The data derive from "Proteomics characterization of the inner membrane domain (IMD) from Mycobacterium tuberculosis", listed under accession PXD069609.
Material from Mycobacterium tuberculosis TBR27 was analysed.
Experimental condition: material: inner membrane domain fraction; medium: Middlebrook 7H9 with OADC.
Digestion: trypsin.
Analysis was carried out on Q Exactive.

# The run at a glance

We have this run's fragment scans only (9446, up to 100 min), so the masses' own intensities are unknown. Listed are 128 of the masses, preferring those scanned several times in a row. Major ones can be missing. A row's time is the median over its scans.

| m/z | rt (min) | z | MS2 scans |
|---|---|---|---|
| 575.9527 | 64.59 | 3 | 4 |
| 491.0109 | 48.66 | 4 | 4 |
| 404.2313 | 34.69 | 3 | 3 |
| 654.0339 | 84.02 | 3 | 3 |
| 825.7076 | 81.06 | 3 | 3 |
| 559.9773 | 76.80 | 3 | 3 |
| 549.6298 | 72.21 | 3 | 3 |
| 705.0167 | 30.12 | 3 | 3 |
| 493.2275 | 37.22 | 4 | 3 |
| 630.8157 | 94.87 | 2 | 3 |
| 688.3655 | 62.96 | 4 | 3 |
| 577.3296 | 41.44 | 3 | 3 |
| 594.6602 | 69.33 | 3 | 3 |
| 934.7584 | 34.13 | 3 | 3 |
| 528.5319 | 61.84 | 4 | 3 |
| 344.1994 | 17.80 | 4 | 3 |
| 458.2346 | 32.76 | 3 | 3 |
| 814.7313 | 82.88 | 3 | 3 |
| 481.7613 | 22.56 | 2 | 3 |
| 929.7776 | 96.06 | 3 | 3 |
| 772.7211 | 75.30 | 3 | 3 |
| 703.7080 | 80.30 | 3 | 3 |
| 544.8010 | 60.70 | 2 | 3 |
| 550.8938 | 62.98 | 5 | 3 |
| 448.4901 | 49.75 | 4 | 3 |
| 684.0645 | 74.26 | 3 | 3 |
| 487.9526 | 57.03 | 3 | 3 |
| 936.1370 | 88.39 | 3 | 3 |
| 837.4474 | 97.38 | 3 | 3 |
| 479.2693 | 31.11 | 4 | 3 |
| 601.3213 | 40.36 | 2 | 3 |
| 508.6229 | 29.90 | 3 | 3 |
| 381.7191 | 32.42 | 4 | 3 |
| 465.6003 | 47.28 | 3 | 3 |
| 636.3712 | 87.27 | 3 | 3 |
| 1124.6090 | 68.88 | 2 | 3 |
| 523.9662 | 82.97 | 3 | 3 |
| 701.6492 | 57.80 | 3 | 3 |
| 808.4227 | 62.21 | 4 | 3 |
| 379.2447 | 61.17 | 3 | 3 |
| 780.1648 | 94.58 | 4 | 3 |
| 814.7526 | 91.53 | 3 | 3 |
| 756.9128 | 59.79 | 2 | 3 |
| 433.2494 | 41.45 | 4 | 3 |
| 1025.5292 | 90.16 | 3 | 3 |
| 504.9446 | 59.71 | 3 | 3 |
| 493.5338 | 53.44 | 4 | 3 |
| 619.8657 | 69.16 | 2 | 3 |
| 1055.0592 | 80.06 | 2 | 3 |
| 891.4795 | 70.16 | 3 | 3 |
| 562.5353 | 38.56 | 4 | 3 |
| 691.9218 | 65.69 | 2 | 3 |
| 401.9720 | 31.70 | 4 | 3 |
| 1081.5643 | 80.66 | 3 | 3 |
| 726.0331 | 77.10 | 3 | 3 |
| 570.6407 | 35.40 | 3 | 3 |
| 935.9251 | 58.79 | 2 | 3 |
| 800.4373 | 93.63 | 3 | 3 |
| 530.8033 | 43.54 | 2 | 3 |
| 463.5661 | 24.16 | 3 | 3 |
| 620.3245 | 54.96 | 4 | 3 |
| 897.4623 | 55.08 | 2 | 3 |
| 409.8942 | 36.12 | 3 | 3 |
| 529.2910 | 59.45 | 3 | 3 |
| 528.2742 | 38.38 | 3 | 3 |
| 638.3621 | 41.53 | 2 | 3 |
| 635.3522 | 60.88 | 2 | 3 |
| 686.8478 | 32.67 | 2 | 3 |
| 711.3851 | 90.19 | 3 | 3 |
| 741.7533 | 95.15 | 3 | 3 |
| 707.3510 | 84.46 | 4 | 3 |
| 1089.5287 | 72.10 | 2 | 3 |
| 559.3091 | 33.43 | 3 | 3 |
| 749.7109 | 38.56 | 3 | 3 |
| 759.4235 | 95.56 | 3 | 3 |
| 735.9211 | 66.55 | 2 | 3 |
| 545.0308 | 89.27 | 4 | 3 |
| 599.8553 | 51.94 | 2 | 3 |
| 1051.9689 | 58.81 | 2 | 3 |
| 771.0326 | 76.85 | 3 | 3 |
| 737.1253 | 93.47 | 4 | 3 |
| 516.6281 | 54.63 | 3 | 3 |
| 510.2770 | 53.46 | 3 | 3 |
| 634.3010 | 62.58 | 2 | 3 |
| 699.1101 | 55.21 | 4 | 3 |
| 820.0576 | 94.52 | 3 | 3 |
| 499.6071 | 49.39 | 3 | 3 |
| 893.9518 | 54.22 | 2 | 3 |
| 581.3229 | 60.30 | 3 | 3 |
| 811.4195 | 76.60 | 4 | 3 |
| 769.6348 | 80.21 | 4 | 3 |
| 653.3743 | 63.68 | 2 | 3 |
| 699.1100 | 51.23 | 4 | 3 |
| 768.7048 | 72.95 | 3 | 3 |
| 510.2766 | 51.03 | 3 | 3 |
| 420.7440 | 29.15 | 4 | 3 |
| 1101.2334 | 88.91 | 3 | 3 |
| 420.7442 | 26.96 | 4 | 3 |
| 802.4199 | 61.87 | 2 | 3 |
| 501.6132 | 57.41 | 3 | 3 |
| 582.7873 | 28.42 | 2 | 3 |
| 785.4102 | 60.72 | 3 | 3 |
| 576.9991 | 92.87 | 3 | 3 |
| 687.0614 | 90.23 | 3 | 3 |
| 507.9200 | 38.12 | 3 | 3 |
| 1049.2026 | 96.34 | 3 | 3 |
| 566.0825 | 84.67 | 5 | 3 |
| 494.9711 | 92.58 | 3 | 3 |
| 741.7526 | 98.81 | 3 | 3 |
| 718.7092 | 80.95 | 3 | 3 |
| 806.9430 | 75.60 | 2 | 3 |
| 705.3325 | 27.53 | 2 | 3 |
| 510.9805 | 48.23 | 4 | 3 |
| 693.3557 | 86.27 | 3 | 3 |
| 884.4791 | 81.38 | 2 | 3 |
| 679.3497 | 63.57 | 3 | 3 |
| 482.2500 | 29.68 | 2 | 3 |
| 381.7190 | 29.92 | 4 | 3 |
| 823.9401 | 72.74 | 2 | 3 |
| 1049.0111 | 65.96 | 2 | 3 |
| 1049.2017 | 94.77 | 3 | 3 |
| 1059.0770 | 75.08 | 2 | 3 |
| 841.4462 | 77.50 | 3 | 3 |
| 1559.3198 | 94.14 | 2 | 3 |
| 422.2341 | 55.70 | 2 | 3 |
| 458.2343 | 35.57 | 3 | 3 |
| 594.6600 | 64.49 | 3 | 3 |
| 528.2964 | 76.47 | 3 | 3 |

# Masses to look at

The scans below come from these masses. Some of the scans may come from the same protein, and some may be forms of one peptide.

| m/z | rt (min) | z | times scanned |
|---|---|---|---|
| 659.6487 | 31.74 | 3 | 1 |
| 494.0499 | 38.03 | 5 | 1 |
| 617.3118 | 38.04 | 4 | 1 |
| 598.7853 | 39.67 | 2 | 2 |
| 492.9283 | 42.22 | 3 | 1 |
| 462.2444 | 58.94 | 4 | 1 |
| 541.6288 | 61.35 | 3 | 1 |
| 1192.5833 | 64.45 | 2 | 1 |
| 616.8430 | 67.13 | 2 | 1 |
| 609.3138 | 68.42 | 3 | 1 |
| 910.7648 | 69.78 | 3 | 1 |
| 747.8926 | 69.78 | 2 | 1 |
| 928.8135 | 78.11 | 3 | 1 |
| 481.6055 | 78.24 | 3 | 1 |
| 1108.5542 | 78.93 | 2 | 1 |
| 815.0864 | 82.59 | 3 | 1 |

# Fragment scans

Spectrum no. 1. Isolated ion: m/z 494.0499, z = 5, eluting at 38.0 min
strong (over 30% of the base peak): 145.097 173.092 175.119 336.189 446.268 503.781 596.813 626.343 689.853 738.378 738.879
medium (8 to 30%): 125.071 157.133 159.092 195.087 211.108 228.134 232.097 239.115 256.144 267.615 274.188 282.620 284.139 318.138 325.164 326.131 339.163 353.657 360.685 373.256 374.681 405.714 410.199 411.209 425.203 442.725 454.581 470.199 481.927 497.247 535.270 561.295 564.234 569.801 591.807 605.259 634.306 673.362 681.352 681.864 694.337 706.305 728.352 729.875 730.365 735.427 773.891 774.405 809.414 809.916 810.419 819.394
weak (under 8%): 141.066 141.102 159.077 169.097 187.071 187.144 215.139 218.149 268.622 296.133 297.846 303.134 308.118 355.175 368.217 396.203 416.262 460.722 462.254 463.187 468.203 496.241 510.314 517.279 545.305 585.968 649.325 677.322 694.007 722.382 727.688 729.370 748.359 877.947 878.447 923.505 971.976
Annotated peaks: y13(2+) iso1 738.879; y13(2+) 738.378; a2 145.097; y11(2+) 596.813; y12(2+) 689.853; y9(2+) 503.781; y1 175.119; y9(3+) 336.189; b2 173.092; y8(2+) 446.268; internal-PW-CO 256.144; y10(2+) 561.295; internal-PW 284.139; y7 735.427; y3 373.256; y2 274.188; y14(2+) iso1 774.405; Imm-W 159.092; b7-H2O 694.337; internal-PWAD 470.199; b8(2+) 425.203; internal-TH 239.115; y15(2+) iso1 809.916; y14(2+) 773.891; y13-H2O(2+) iso1 729.875; internal-HGM 326.131; internal-HG 195.087; y15(2+) 809.414; y13-H2O(2+) iso2 730.365; internal-APW 355.175; internal-AP 169.097; internal-HGMH 463.187; internal-IT-CO 187.144; y8(3+) 297.846; b9(2+) 460.722; internal-THG 296.133; internal-AD 187.071; y20(3+) 727.688; internal-IT 215.139; y19(3+) 694.007; y16(2+) iso1 878.447; internal-AD-CO 159.077; internal-AP-CO 141.102; b10(2+) 496.241; y18(2+) 971.976; y7(2+) 368.217; y4 510.314; y13-H2O(2+) 729.370; y16(2+) 877.947
Possible peptides:
1. TAITHGMHAAPWADDRPGAHVVR, 99%

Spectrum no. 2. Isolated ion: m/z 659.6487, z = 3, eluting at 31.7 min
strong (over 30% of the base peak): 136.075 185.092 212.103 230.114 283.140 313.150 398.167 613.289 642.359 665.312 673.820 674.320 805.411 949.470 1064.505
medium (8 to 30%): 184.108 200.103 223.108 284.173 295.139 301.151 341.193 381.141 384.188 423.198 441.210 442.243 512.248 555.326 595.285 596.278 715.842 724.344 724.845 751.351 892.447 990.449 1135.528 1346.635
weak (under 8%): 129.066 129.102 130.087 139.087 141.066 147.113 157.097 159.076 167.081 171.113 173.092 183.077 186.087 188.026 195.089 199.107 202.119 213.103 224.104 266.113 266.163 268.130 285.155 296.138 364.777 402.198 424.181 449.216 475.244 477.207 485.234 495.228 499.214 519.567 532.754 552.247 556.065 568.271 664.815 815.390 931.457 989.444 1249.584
Annotated peaks: y13(2+) iso1 674.320; y13(2+) 673.820; b3-H2O 212.103; y6 642.359; y9 949.470; b3 230.114; internal-PNAD 398.167; b4-H2O 313.150; internal-PNA 283.140; y10 1064.505; Imm-Y 136.075; y7 805.411; y13-NH3(2+) 665.312; b7-H2O 613.289; y4 442.243; y11 1135.528; y3 341.193; y13 1346.635; internal-TQA 301.151; y5 555.326; y14(2+) iso1 724.845; y14(2+) 724.344; y8 892.447; b5-H2O 441.210; y2 284.173; y14-NH3(2+) 715.842; internal-ATPN 384.188; y15-NH3(2+) 751.351; internal-QA 200.103; b6-H2O 512.248; y12 1249.584; y16-NH3(2+) 815.390; y13-H2O(2+) 664.815; internal-GT 159.076; y9-H2O 931.457; y11(2+) 568.271; y1 147.113; internal-TTQA 402.198; internal-AT 173.092; y10(2+) 532.754; internal-GH 195.089; y2-H2O 266.163; internal-TGH 296.138; internal-NA 186.087; y9(2+) 475.244; b2 129.066; internal-TP-CO 171.113; y1-NH3 130.087; internal-GT-H2O 141.066; internal-TP 199.107; b3-H2O iso1 213.103; a3 202.119; y1-H2O 129.102
Possible peptides:
1. AGTTQATPNADGSYSLTGHK, 99%

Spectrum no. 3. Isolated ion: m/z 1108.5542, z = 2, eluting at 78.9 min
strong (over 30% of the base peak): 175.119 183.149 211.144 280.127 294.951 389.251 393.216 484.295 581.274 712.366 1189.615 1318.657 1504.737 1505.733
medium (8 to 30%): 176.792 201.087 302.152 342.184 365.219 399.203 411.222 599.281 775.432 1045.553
Annotated peaks: y12 1189.615; internal-PL 211.144; internal-PL-CO 183.149; y3 389.251; b6-H2O 581.274; b7 712.366; b4-H2O 393.216; y13 1318.657; b3-H2O 280.127; y14 1504.737; y1 175.119; y10 1045.553; y7 775.432; b2 201.087; b6 599.281; internal-PLM 342.184; internal-PLMG 399.203; b4 411.222; internal-LMG 302.152
Possible peptides:
1. EAPLMGIWEGSGNVSALDTLR, 99%

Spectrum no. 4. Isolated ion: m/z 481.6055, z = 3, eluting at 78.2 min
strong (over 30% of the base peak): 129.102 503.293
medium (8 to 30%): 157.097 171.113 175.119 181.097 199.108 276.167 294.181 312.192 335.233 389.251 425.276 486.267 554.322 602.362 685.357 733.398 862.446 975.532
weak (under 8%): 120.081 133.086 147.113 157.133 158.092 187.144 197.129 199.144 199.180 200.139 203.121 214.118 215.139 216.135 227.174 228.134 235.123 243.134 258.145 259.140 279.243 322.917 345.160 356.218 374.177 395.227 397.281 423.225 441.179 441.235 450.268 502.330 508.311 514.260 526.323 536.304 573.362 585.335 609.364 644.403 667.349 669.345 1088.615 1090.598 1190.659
Annotated peaks: y4 503.293; a2 129.102; y5 602.362; y6 733.398; y3 389.251; internal-PTI-H2O 294.181; internal-PTI 312.192; internal-PT-H2O 181.097; internal-PTIIE 554.322; y2 276.167; internal-PT 199.108; y1 175.119; y8 975.532; y4-NH3 486.267; y7 862.446; internal-PTII 425.276; internal-PT-CO 171.113; internal-PTIIEM 685.357; b2 157.097; y2-NH3 259.140; y9 1088.615; internal-TI-CO 187.144; internal-IIE 356.218; internal-NL-CO 200.139; internal-IE 243.134; y5-NH3 585.335; internal-TI 215.139; internal-II-CO 199.180; internal-VN 214.118; internal-NL 228.134; internal-IEM 374.177; b5-H2O 450.268; internal-II 227.174; internal-MVN 345.160; y1-NH3 158.092; internal-VP 197.129
Possible peptides:
1. GVPTIIEMVNLTR, 99%

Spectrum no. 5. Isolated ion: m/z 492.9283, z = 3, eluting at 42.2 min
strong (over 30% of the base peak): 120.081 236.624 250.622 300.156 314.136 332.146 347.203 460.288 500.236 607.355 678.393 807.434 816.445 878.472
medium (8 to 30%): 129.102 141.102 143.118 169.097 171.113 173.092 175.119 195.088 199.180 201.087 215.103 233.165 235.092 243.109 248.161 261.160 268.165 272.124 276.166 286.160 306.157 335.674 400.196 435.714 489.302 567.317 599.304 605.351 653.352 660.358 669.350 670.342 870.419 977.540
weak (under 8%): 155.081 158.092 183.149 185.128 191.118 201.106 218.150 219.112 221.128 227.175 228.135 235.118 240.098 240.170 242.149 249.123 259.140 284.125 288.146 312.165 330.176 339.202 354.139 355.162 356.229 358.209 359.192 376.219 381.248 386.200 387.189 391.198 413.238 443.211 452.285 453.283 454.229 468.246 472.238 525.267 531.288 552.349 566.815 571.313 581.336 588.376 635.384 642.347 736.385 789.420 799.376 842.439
Annotated peaks: b5(2+) 250.622; b3-H2O 314.136; b3 332.146; y6 678.393; y5 607.355; b6(2+) 300.156; Imm-F 120.081; y4 460.288; y3 347.203; y8 878.472; y7 807.434; b5 500.236; internal-AV-CO 143.118; b7(2+) 335.674; y1 175.119; b8(2+) 400.196; b6 599.304; b2 195.088; internal-FL-CO 233.165; y9 977.540; internal-AE 201.087; internal-PA 169.097; b4(2+) 215.103; b7 670.342; internal-AT 173.092; internal-AV 171.113; internal-PAV 268.165; b9(2+) 435.714; internal-AEA 272.124; internal-FL 261.160; y2 276.166; internal-PA-CO 141.102; b9 870.419; internal-HPA 306.157; a5 472.238; internal-PAVA 339.202; y2-NH3 259.140; b8 799.376; a6 571.313; internal-AF-CO 191.118; y3-NH3 330.176; y7-H2O 789.420; internal-AF 219.112; internal-AT-H2O 155.081; y1-NH3 158.092; internal-LA 185.128; a7 642.347; internal-AVA 242.149; internal-PAVAE 468.246; internal-HP 235.118
Possible peptides:
1. HGHPAVAEAFLATR, 99%

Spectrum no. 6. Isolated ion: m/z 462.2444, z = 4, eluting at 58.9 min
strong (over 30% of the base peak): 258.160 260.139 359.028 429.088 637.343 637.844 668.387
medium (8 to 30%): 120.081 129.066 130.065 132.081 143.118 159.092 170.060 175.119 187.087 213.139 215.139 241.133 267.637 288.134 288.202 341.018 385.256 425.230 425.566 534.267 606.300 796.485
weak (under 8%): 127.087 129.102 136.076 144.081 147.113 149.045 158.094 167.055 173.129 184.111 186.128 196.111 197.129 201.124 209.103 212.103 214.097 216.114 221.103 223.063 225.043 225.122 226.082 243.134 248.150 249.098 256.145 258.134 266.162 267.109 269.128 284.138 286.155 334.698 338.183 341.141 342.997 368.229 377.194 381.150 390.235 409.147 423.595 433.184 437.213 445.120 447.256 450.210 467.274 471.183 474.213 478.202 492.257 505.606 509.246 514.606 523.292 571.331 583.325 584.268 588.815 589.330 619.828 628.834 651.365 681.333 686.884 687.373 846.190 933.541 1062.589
Annotated peaks: y5 668.387; y10(2+) iso1 637.844; a2 260.139; y10(2+) 637.343; Imm-W 159.092; y1 175.119; y3 385.256; b2 288.134; internal-PNEHK 606.300; y6 796.485; y2 288.202; y10(3+) iso1 425.566; y10(3+) 425.230; y7 933.541; y9(2+) 588.815; internal-PNE 341.141; internal-PNEH 478.202; y10-NH3(2+) 628.834; y3-NH3 368.229; y4 571.331; y5(2+) 334.698; y7(2+) 467.274; internal-NEHK 509.246; y8 1062.589; y6-NH3(2+) 390.235; internal-NEH 381.150; y11(2+) 686.884; b3 474.213; y5-NH3 651.365; internal-EHKP 492.257; y1-NH3 158.094
Possible peptides:
1. TWWVPNEHKPWPLR, 99%

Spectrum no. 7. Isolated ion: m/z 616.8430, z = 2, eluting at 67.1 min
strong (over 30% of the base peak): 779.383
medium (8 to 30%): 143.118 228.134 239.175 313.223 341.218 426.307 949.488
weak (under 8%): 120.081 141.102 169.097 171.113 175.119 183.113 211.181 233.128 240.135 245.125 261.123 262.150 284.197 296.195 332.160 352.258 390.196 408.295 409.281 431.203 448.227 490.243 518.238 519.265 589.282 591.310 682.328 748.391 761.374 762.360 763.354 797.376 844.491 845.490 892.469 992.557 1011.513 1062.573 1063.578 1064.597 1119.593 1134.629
Annotated peaks: y6 779.383; b4 341.218; a4 313.223; y8 949.488; internal-GLG 228.134; a2 143.118; b2 171.113; y10 1119.593; internal-PYA 332.160; y6-NH3 762.360; y1 175.119; y6(2+) 390.196; y4 519.265; y5 682.328; y7 892.469; internal-PY-CO 233.128; b3 284.197; internal-PY 261.123; y9 1062.573; y3 448.227; y3-NH3 431.203; y2 262.150; internal-PYAW 518.238; y6-H2O 761.374; y6-NH3 iso1 763.354; y2-NH3 245.125
Possible peptides:
1. IGLGIPYAWSR, 99%

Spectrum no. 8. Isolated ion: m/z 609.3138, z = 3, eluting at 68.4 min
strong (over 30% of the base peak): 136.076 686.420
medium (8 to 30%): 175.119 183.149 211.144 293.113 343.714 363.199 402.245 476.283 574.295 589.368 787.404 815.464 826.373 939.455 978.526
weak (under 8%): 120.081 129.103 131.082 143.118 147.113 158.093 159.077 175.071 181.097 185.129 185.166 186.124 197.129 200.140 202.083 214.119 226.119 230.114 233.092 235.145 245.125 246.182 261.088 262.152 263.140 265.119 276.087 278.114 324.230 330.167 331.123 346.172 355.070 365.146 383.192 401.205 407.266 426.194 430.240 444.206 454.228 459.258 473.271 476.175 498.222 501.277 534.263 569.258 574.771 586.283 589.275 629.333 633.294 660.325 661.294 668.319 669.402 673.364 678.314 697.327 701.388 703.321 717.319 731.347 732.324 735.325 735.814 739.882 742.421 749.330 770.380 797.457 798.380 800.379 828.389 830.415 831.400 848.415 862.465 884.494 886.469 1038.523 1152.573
Annotated peaks: y6 686.420; Imm-Y 136.076; y4 476.283; y8 978.526; y5 589.368; y3 363.199; y6(2+) 343.714; y1 175.119; internal-PL-CO 183.149; internal-PL 211.144; internal-YE 293.113; y7 815.464; internal-YE-CO 265.119; b7-NH3 732.324; b2 278.114; y7-H2O 797.457; internal-NS 202.083; internal-VY-CO 235.145; y2 262.152; b8 848.415; b6 678.314; internal-PLL 324.230; internal-VY 263.140; y1-NH3 158.093; b4-H2O 476.175; y2-NH3 245.125; internal-NSE 331.123; b3 365.146; internal-SEL 330.167; y3-NH3 346.172; b2-NH3 261.088; internal-NSEL 444.206; y4-NH3 459.258; internal-SELA 401.205; internal-LA 185.129
Possible peptides:
1. YNSELAAVYEPLLTSR, 99%

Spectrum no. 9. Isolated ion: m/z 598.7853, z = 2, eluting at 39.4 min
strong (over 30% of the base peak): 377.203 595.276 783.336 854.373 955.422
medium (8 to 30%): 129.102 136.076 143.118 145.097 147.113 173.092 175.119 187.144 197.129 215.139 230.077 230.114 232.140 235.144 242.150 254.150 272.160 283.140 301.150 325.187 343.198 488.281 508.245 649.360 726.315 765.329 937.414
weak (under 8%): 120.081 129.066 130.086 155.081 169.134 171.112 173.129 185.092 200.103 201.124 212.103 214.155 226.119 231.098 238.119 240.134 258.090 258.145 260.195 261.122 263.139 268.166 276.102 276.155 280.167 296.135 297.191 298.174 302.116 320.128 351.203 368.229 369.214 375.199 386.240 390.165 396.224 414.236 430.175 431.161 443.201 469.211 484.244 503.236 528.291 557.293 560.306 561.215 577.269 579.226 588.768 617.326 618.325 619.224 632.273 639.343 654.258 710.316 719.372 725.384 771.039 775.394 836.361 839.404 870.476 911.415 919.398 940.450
Annotated peaks: y7 783.336; y9 955.422; y8 854.373; y5 595.276; y3 377.203; b4-H2O 325.187; internal-IT 215.139; b4 343.198; b3 242.150; internal-TA-CO 145.097; internal-IT-H2O 197.129; y1 147.113; y6 726.315; y4 508.245; y1-H2O 129.102; internal-TA 173.092; internal-GIT 272.160; internal-GIT-H2O 254.150; internal-IT-CO 187.144; internal-TAG 230.114; y9-H2O 937.414; internal-GI-CO 143.118; y7-H2O 765.329; y2 276.155; y2-H2O 258.145; b5-H2O 396.224; internal-TA-H2O 155.081; y1-NH3 130.086; a5 386.240; b2 129.066; a3 214.155; internal-SMT 320.128; y8-H2O 836.361; y9-H2O(2+) 469.211; internal-TE 231.098; internal-SMT-H2O 302.116; internal-GMS 276.102; b5 414.236; y5-H2O 577.269; internal-GI 171.112; internal-GMS-H2O 258.090; internal-TAG-H2O 212.103
Possible peptides:
1. AGITAGMSMTEK, 99%

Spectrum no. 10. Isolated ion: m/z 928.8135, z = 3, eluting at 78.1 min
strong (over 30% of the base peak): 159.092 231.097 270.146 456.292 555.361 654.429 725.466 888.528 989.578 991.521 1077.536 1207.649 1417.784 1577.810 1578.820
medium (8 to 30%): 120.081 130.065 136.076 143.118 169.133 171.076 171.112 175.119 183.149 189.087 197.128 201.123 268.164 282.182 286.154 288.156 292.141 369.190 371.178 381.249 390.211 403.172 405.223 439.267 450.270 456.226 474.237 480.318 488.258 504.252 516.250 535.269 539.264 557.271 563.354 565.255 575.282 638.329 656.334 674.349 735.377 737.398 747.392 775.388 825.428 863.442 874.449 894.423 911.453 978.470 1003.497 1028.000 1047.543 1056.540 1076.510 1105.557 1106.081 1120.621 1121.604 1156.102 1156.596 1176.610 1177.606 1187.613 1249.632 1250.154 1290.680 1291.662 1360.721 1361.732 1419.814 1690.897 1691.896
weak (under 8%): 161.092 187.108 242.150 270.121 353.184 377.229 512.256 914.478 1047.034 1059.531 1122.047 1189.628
Annotated peaks: y4 456.292; y7 725.466; y6 654.429; y8 888.528; Imm-W 159.092; b3-H2O 270.146; y5 555.361; y13 1417.784; y18(2+) 991.521; y9 989.578; y1 175.119; internal-PGHIC[Carbamidomethyl] 565.255; internal-VPAL 381.249; internal-VPA 268.164; b4 474.237; internal-PGH 292.141; internal-AV-CO 143.118; b2 189.087; b2-H2O 171.076; internal-AV 171.112; y4-NH3 439.267; internal-VP-CO 169.133; internal-PGHI 405.223; internal-VP 197.128; y10 1120.621; y21(2+) iso1 1156.596; Imm-Y 136.076; y15 iso1 1691.896; y19-H2O(2+) iso1 1047.543; b5-H2O 557.271; b3 288.156; internal-TV 201.123; internal-WTVE 516.250; b10-H2O 1076.510; internal-IC[Carbamidomethyl]P 371.178; y15 1690.897; internal-VW 286.154; internal-PAL 282.182; b4-H2O 456.226; y21(2+) 1156.102; b6-H2O 656.334; b6 674.349; b5 575.282; a2 161.092; y16(2+) 914.478; y19-H2O(2+) 1047.034; internal-SV 187.108
Possible peptides:
1. TSVWTVEPGHIC[Carbamidomethyl]PISMTYAVVPALR, 99%

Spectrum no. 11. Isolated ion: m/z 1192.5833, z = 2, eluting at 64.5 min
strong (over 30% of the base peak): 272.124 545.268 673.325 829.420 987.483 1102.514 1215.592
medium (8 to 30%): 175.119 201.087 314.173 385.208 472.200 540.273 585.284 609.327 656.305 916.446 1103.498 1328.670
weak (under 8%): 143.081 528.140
Annotated peaks: y5 545.268; y11 1102.514; y8 829.420; y6 673.325; y12 1215.592; y10 987.483; b3 272.124; y9 916.446; b6 585.284; y13 1328.670; y1 175.119; b4 385.208; internal-AE 201.087; internal-ELND 472.200; y6-NH3 656.305; internal-AEI 314.173; b2 143.081
Possible peptides:
1. AAEIAELNDELIDASGVQPTGDR, 99%

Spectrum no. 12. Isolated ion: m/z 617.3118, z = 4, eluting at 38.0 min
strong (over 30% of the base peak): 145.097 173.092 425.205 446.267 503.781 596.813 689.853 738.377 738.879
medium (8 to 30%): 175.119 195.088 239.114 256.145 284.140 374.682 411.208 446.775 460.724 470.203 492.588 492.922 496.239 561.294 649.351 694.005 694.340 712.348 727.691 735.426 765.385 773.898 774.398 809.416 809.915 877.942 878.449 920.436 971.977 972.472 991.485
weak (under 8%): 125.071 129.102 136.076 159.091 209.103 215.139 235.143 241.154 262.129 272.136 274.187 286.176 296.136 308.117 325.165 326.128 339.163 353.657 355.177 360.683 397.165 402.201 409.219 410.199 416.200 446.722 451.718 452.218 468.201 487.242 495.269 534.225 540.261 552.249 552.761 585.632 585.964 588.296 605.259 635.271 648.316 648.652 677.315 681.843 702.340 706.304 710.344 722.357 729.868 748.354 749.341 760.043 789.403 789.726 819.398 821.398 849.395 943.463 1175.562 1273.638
Same neutral mass as scan 1, at another charge and at about the same time. The peaks in common include that scan's y12(2+), y13(2+), y14(2+), y15(2+), y16(2+), y18(2+), y19(3+) and y20(3+).
Annotated peaks: y13(2+) iso1 738.879; y13(2+) 738.377; y9(2+) 503.781; a2 145.097; y11(2+) 596.813; y8(2+) 446.267; b2 173.092; y12(2+) 689.853; b8(2+) 425.205; b9(2+) 460.724; b7-H2O 694.340; y1 175.119; y15(2+) iso1 809.915; y14(2+) iso1 774.398; y13(3+) iso1 492.922; y7 735.426; y14(2+) 773.898; y15(2+) 809.416; y8(2+) iso1 446.775; y18(2+) iso1 972.472; y13(3+) 492.588; y16(2+) iso1 878.449; y19(3+) 694.005; y20(3+) 727.691; y16(2+) 877.942; y18(2+) 971.977; internal-PW-CO 256.145; b10(2+) 496.239; internal-PW 284.140; internal-TH 239.114; y21(3+) 765.385; b7 712.348; b10 991.485; y10(2+) 561.294; internal-PWAD 470.203; internal-HG 195.088; b9 920.436; y13-NH3(2+) 729.868; b8 849.395; internal-HGM 326.128; internal-THG 296.136; b3 286.176; y18(3+) iso1 648.652; b8-H2O(2+) 416.200; a8 821.398; internal-ITHG 409.219; internal-IT 215.139; Imm-W 159.091; y2 274.187; y16(3+) iso1 585.964; y9-NH3(2+) 495.269; internal-APW 355.177; internal-GMHA 397.165; internal-HA 209.103; y18(3+) 648.316; y11-NH3(2+) 588.296; y16(3+) 585.632; internal-DR 272.136; b9-H2O(2+) iso1 452.218; b10-H2O(2+) 487.242; b9-H2O(2+) 451.718
Possible peptides:
1. TAITHGMHAAPWADDRPGAHVVR, 99%

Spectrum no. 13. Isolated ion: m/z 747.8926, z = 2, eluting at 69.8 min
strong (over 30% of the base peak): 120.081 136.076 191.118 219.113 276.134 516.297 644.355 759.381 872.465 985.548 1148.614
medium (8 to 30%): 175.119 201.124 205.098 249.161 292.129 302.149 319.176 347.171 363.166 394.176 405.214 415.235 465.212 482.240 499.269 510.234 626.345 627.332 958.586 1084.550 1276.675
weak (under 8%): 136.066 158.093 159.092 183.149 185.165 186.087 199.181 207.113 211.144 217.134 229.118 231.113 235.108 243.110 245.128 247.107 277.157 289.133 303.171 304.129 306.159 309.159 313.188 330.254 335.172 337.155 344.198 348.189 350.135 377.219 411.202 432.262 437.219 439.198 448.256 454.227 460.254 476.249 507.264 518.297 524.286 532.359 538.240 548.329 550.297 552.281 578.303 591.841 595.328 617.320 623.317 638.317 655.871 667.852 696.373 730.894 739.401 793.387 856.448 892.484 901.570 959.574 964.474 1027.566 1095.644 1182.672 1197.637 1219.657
Annotated peaks: y5 644.355; b3 276.134; y7 872.465; y8 985.548; y6 759.381; y9 1148.614; a2 191.118; y4 516.297; Imm-F 120.081; Imm-Y 136.076; b2 219.113; y1 175.119; y11 1276.675; internal-GAY 292.129; b4 347.171; y5-NH3 627.332; a4 319.176; a5 482.240; internal-ID-CO 201.124; y4-NH3 499.269; internal-GAYL 405.214; b5 510.234; internal-YL-CO 249.161; internal-FG 205.098; a6 595.328; internal-ID 229.118; internal-AY 235.108; b6 623.317; internal-LM 245.128; internal-AY-CO 207.113; internal-AYL 348.189; y2 306.159; internal-YL 277.157; internal-PL 211.144; y10 1219.657; y2-NH3 289.133; y1-NH3 158.093; internal-FGAY 439.198; internal-PL-CO 183.149; internal-IDQP 454.227; internal-LM-CO 217.134
Possible peptides:
1. AFGAYLIDQPLMR, 99%

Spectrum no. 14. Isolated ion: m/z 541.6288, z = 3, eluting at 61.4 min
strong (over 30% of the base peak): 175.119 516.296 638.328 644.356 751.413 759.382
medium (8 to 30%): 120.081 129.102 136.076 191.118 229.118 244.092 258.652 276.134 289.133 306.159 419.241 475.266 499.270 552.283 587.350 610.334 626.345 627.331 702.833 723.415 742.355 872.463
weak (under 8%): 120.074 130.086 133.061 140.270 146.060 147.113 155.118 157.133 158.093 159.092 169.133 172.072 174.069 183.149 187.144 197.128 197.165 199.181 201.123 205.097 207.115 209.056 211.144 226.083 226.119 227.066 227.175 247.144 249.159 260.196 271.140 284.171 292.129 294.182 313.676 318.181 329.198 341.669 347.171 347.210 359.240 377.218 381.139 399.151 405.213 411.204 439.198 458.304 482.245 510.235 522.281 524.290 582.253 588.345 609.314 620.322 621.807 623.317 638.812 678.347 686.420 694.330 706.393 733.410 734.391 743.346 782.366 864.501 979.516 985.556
Relative to scan 13, the neutral mass is about 128.09 Da heavier. Recurring here: scan 13's y1, y2, y4, y5, y6, y7 and y8. Moved by the same mass: that scan's b2 to 347.210 (b3 here), b4 to 475.266 (b5 here), b5 to 638.328 (b6 here), b6 to 751.413 (b7 here).
Annotated peaks: y4 516.296; b7 751.413; b6 638.328; y6 759.382; y5 644.356; y1 175.119; y5-NH3 627.331; Imm-Y 136.076; b5 475.266; y3 419.241; y7 872.463; y4-NH3 499.270; Imm-F 120.081; internal-DQ 244.092; y2 306.159; a7 723.415; y4(2+) 258.652; internal-ID 229.118; y10(2+) 610.334; internal-AFG 276.134; y6-NH3 742.355; y2-NH3 289.133; internal-PL 211.144; b8 864.501; internal-PL-CO 183.149; internal-GAY 292.129; internal-FGAY 439.198; b6-H2O 620.322; internal-GAYL 405.213; b7-H2O 733.410; internal-LI-CO 199.181; b3-H2O 329.198; internal-AFGA 347.171; internal-ID-CO 201.123; b9 979.516; y1-NH3 158.093; b3 347.210; b7-NH3 734.391; y6-NH3 iso1 743.346; y8 985.556; internal-QP 226.119; internal-LI 227.175; internal-FG 205.097
Possible peptides:
1. KAFGAYLIDQPLMR, 99%

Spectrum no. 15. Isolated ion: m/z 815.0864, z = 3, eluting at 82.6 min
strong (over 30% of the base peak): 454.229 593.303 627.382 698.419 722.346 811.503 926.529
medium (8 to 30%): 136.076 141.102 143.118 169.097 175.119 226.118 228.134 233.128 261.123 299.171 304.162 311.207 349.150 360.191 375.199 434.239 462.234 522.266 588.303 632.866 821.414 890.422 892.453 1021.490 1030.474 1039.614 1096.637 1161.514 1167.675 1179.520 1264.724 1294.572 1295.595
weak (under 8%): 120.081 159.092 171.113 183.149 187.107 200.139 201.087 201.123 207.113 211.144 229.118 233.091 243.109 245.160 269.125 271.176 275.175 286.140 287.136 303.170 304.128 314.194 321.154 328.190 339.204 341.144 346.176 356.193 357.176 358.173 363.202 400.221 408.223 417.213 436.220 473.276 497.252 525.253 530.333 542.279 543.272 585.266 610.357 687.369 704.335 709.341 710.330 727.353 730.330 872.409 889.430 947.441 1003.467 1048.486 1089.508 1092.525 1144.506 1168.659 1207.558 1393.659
Annotated peaks: y5 627.382; y6 698.419; y8 926.529; y7 811.503; internal-PAGLD 454.229; internal-PAG 226.118; y1 175.119; y10 1096.637; y12 1264.724; b3 228.134; internal-PA 169.097; internal-PA-CO 141.102; b11-H2O 1030.474; y12(2+) 632.866; Imm-Y 136.076; b12-H2O 1161.514; y11 1167.675; internal-GGAY 349.150; y2 304.162; b9 890.422; y9 1039.614; b12 1179.520; a2 143.118; b8 727.353; b2 171.113; internal-LD 229.118; internal-LD-CO 201.123; y5(2+) 314.194; b4 356.193; b11 1048.486; internal-PI-CO 183.149; y11 iso1 1168.659; internal-GLD 286.140; y5-NH3 610.357; internal-PAGL 339.204; internal-PI 211.144; a3 200.139; b8-NH3 710.330; y3-NH3 400.221; b8-H2O 709.341; b9-H2O 872.409; y4 530.333; b10 947.441; internal-AGLD 357.176; internal-TM 233.091; y2-NH3 287.136; Imm-W 159.092; internal-GGQ 243.109
Possible peptides:
1. LGGQWGGAYGTMPAGLDLAPILER, 99%
Probable second peptide in the scan: GGIAYPYVLDVSDAEAVEAFAER, 3+, precursor 814.73. Ions: b4 299.171; y3 375.199; b5 462.234; y4 522.266; y5 593.303; b7 722.346; b8 821.414; y8 892.453; y9 1021.490; y10 1092.525; y11 1207.558; y13 1393.659

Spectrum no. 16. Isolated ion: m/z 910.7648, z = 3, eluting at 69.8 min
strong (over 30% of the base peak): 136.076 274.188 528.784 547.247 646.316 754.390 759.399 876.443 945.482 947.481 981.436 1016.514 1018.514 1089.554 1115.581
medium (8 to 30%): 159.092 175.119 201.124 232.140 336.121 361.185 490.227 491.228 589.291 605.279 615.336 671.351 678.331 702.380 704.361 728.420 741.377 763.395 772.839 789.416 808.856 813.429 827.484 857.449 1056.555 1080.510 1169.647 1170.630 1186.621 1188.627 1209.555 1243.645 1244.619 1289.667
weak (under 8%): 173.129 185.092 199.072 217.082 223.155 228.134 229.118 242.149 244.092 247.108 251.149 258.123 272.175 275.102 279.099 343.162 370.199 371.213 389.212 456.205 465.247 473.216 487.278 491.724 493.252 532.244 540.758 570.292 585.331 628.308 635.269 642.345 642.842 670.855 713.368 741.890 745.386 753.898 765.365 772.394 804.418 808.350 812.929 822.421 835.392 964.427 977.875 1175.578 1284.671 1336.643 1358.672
Annotated peaks: y9 1016.514; y5 547.247; y8 945.482; y6 646.316; y7 759.399; y10 1115.581; b10 981.436; Imm-Y 136.076; y3 361.185; y2 232.140; y1 175.119; b10(2+) 491.228; b12(2+) 605.279; b12 1209.555; b11 1080.510; b15(2+) 772.839; Imm-W 159.092; internal-EV-CO 201.124; b6-H2O 589.291; y11 1186.621; b7 678.331; y4 490.227; y12 1243.645; internal-YDG 336.121; internal-AW 258.123; internal-EV 229.118; b5 493.252; y13 1358.672; b8 765.365; b11(2+) 540.758; internal-YD 279.099; b16(2+) 808.350; internal-DGA 244.092; internal-GAV 228.134; internal-AWL 371.213; internal-SE 217.082; internal-DGAV 343.162; internal-SE-H2O 199.072; y6-H2O 628.308; b10(2+) iso1 491.724; b11-NH3(2+) 532.244; internal-AVA 242.149
Possible peptides:
1. LGNHANASSEVEYDGAVAWLVGEEGR, 99%
Probable second peptide in the scan: HIHVQLVNDLNGTTVAAASSIEADVR, 3+, precursor 910.81. Ions: b2 251.149; y2 274.188; y3 389.212; b4 487.278; b5 615.336; y6 702.380; b6 728.420; y7 789.416; b7 827.484; y8 876.443; y9 947.481; y10 1018.514; b9 1056.555; y11 1089.554; b10 1169.647; y12 1188.627; y13 1289.667

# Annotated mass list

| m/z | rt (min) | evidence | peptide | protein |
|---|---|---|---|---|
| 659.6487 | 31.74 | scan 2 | AGTTQATPNADGSYSLTGHK | fadE8 |
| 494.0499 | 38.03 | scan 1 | TAITHGMHAAPWADDRPGAHVVR | fadE8 |
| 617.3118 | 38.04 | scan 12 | TAITHGMHAAPWADDRPGAHVVR | fadE8 |
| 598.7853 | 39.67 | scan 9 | AGITAGMSMTEK | fadE8 |
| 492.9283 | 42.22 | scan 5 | HGHPAVAEAFLATR | fadE8 |
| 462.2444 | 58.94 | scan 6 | TWWVPNEHKPWPLR | DUF2071 domain-containing protein (A0A2I7W824) |
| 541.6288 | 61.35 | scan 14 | KAFGAYLIDQPLMR | fadE8 |
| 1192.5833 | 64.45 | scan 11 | AAEIAELNDELIDASGVQPTGDR | DUF2071 domain-containing protein (A0A2I7W824) |
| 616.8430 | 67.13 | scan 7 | IGLGIPYAWSR | DUF2071 domain-containing protein (A0A2I7W824) |
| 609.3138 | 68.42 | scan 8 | YNSELAAVYEPLLTSR | fadE8 |
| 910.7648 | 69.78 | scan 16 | LGNHANASSEVEYDGAVAWLVGEEGR | fadE8 |
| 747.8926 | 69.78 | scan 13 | AFGAYLIDQPLMR | fadE8 |
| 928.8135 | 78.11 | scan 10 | TSVWTVEPGHIC[Carbamidomethyl]PISMTYAVVPALR | fadE8 |
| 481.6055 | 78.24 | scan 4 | GVPTIIEMVNLTR | fadE8 |
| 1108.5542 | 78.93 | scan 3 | EAPLMGIWEGSGNVSALDTLR | fadE8 |
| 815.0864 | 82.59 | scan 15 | LGGQWGGAYGTMPAGLDLAPILER | fadE8 |

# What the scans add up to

- Scans 1, 2, 3, 4, 5, 8, 9, 10, 12, 13, 14, 15 and 16: 12 peptides of Acyl-CoA dehydrogenase (fadE8, A0A655AFW7). These scans cover residues 92-114, 118-158, 171-182, 190-209, 256-294, 320-333, 414-434 and 500-537 of its 542 residues.
- Scans 6, 7 and 11: 3 peptides of DUF2071 domain-containing protein (CAB90_02150, A0A2I7W824). These scans cover residues 134-144 and 202-238 of its 258 residues.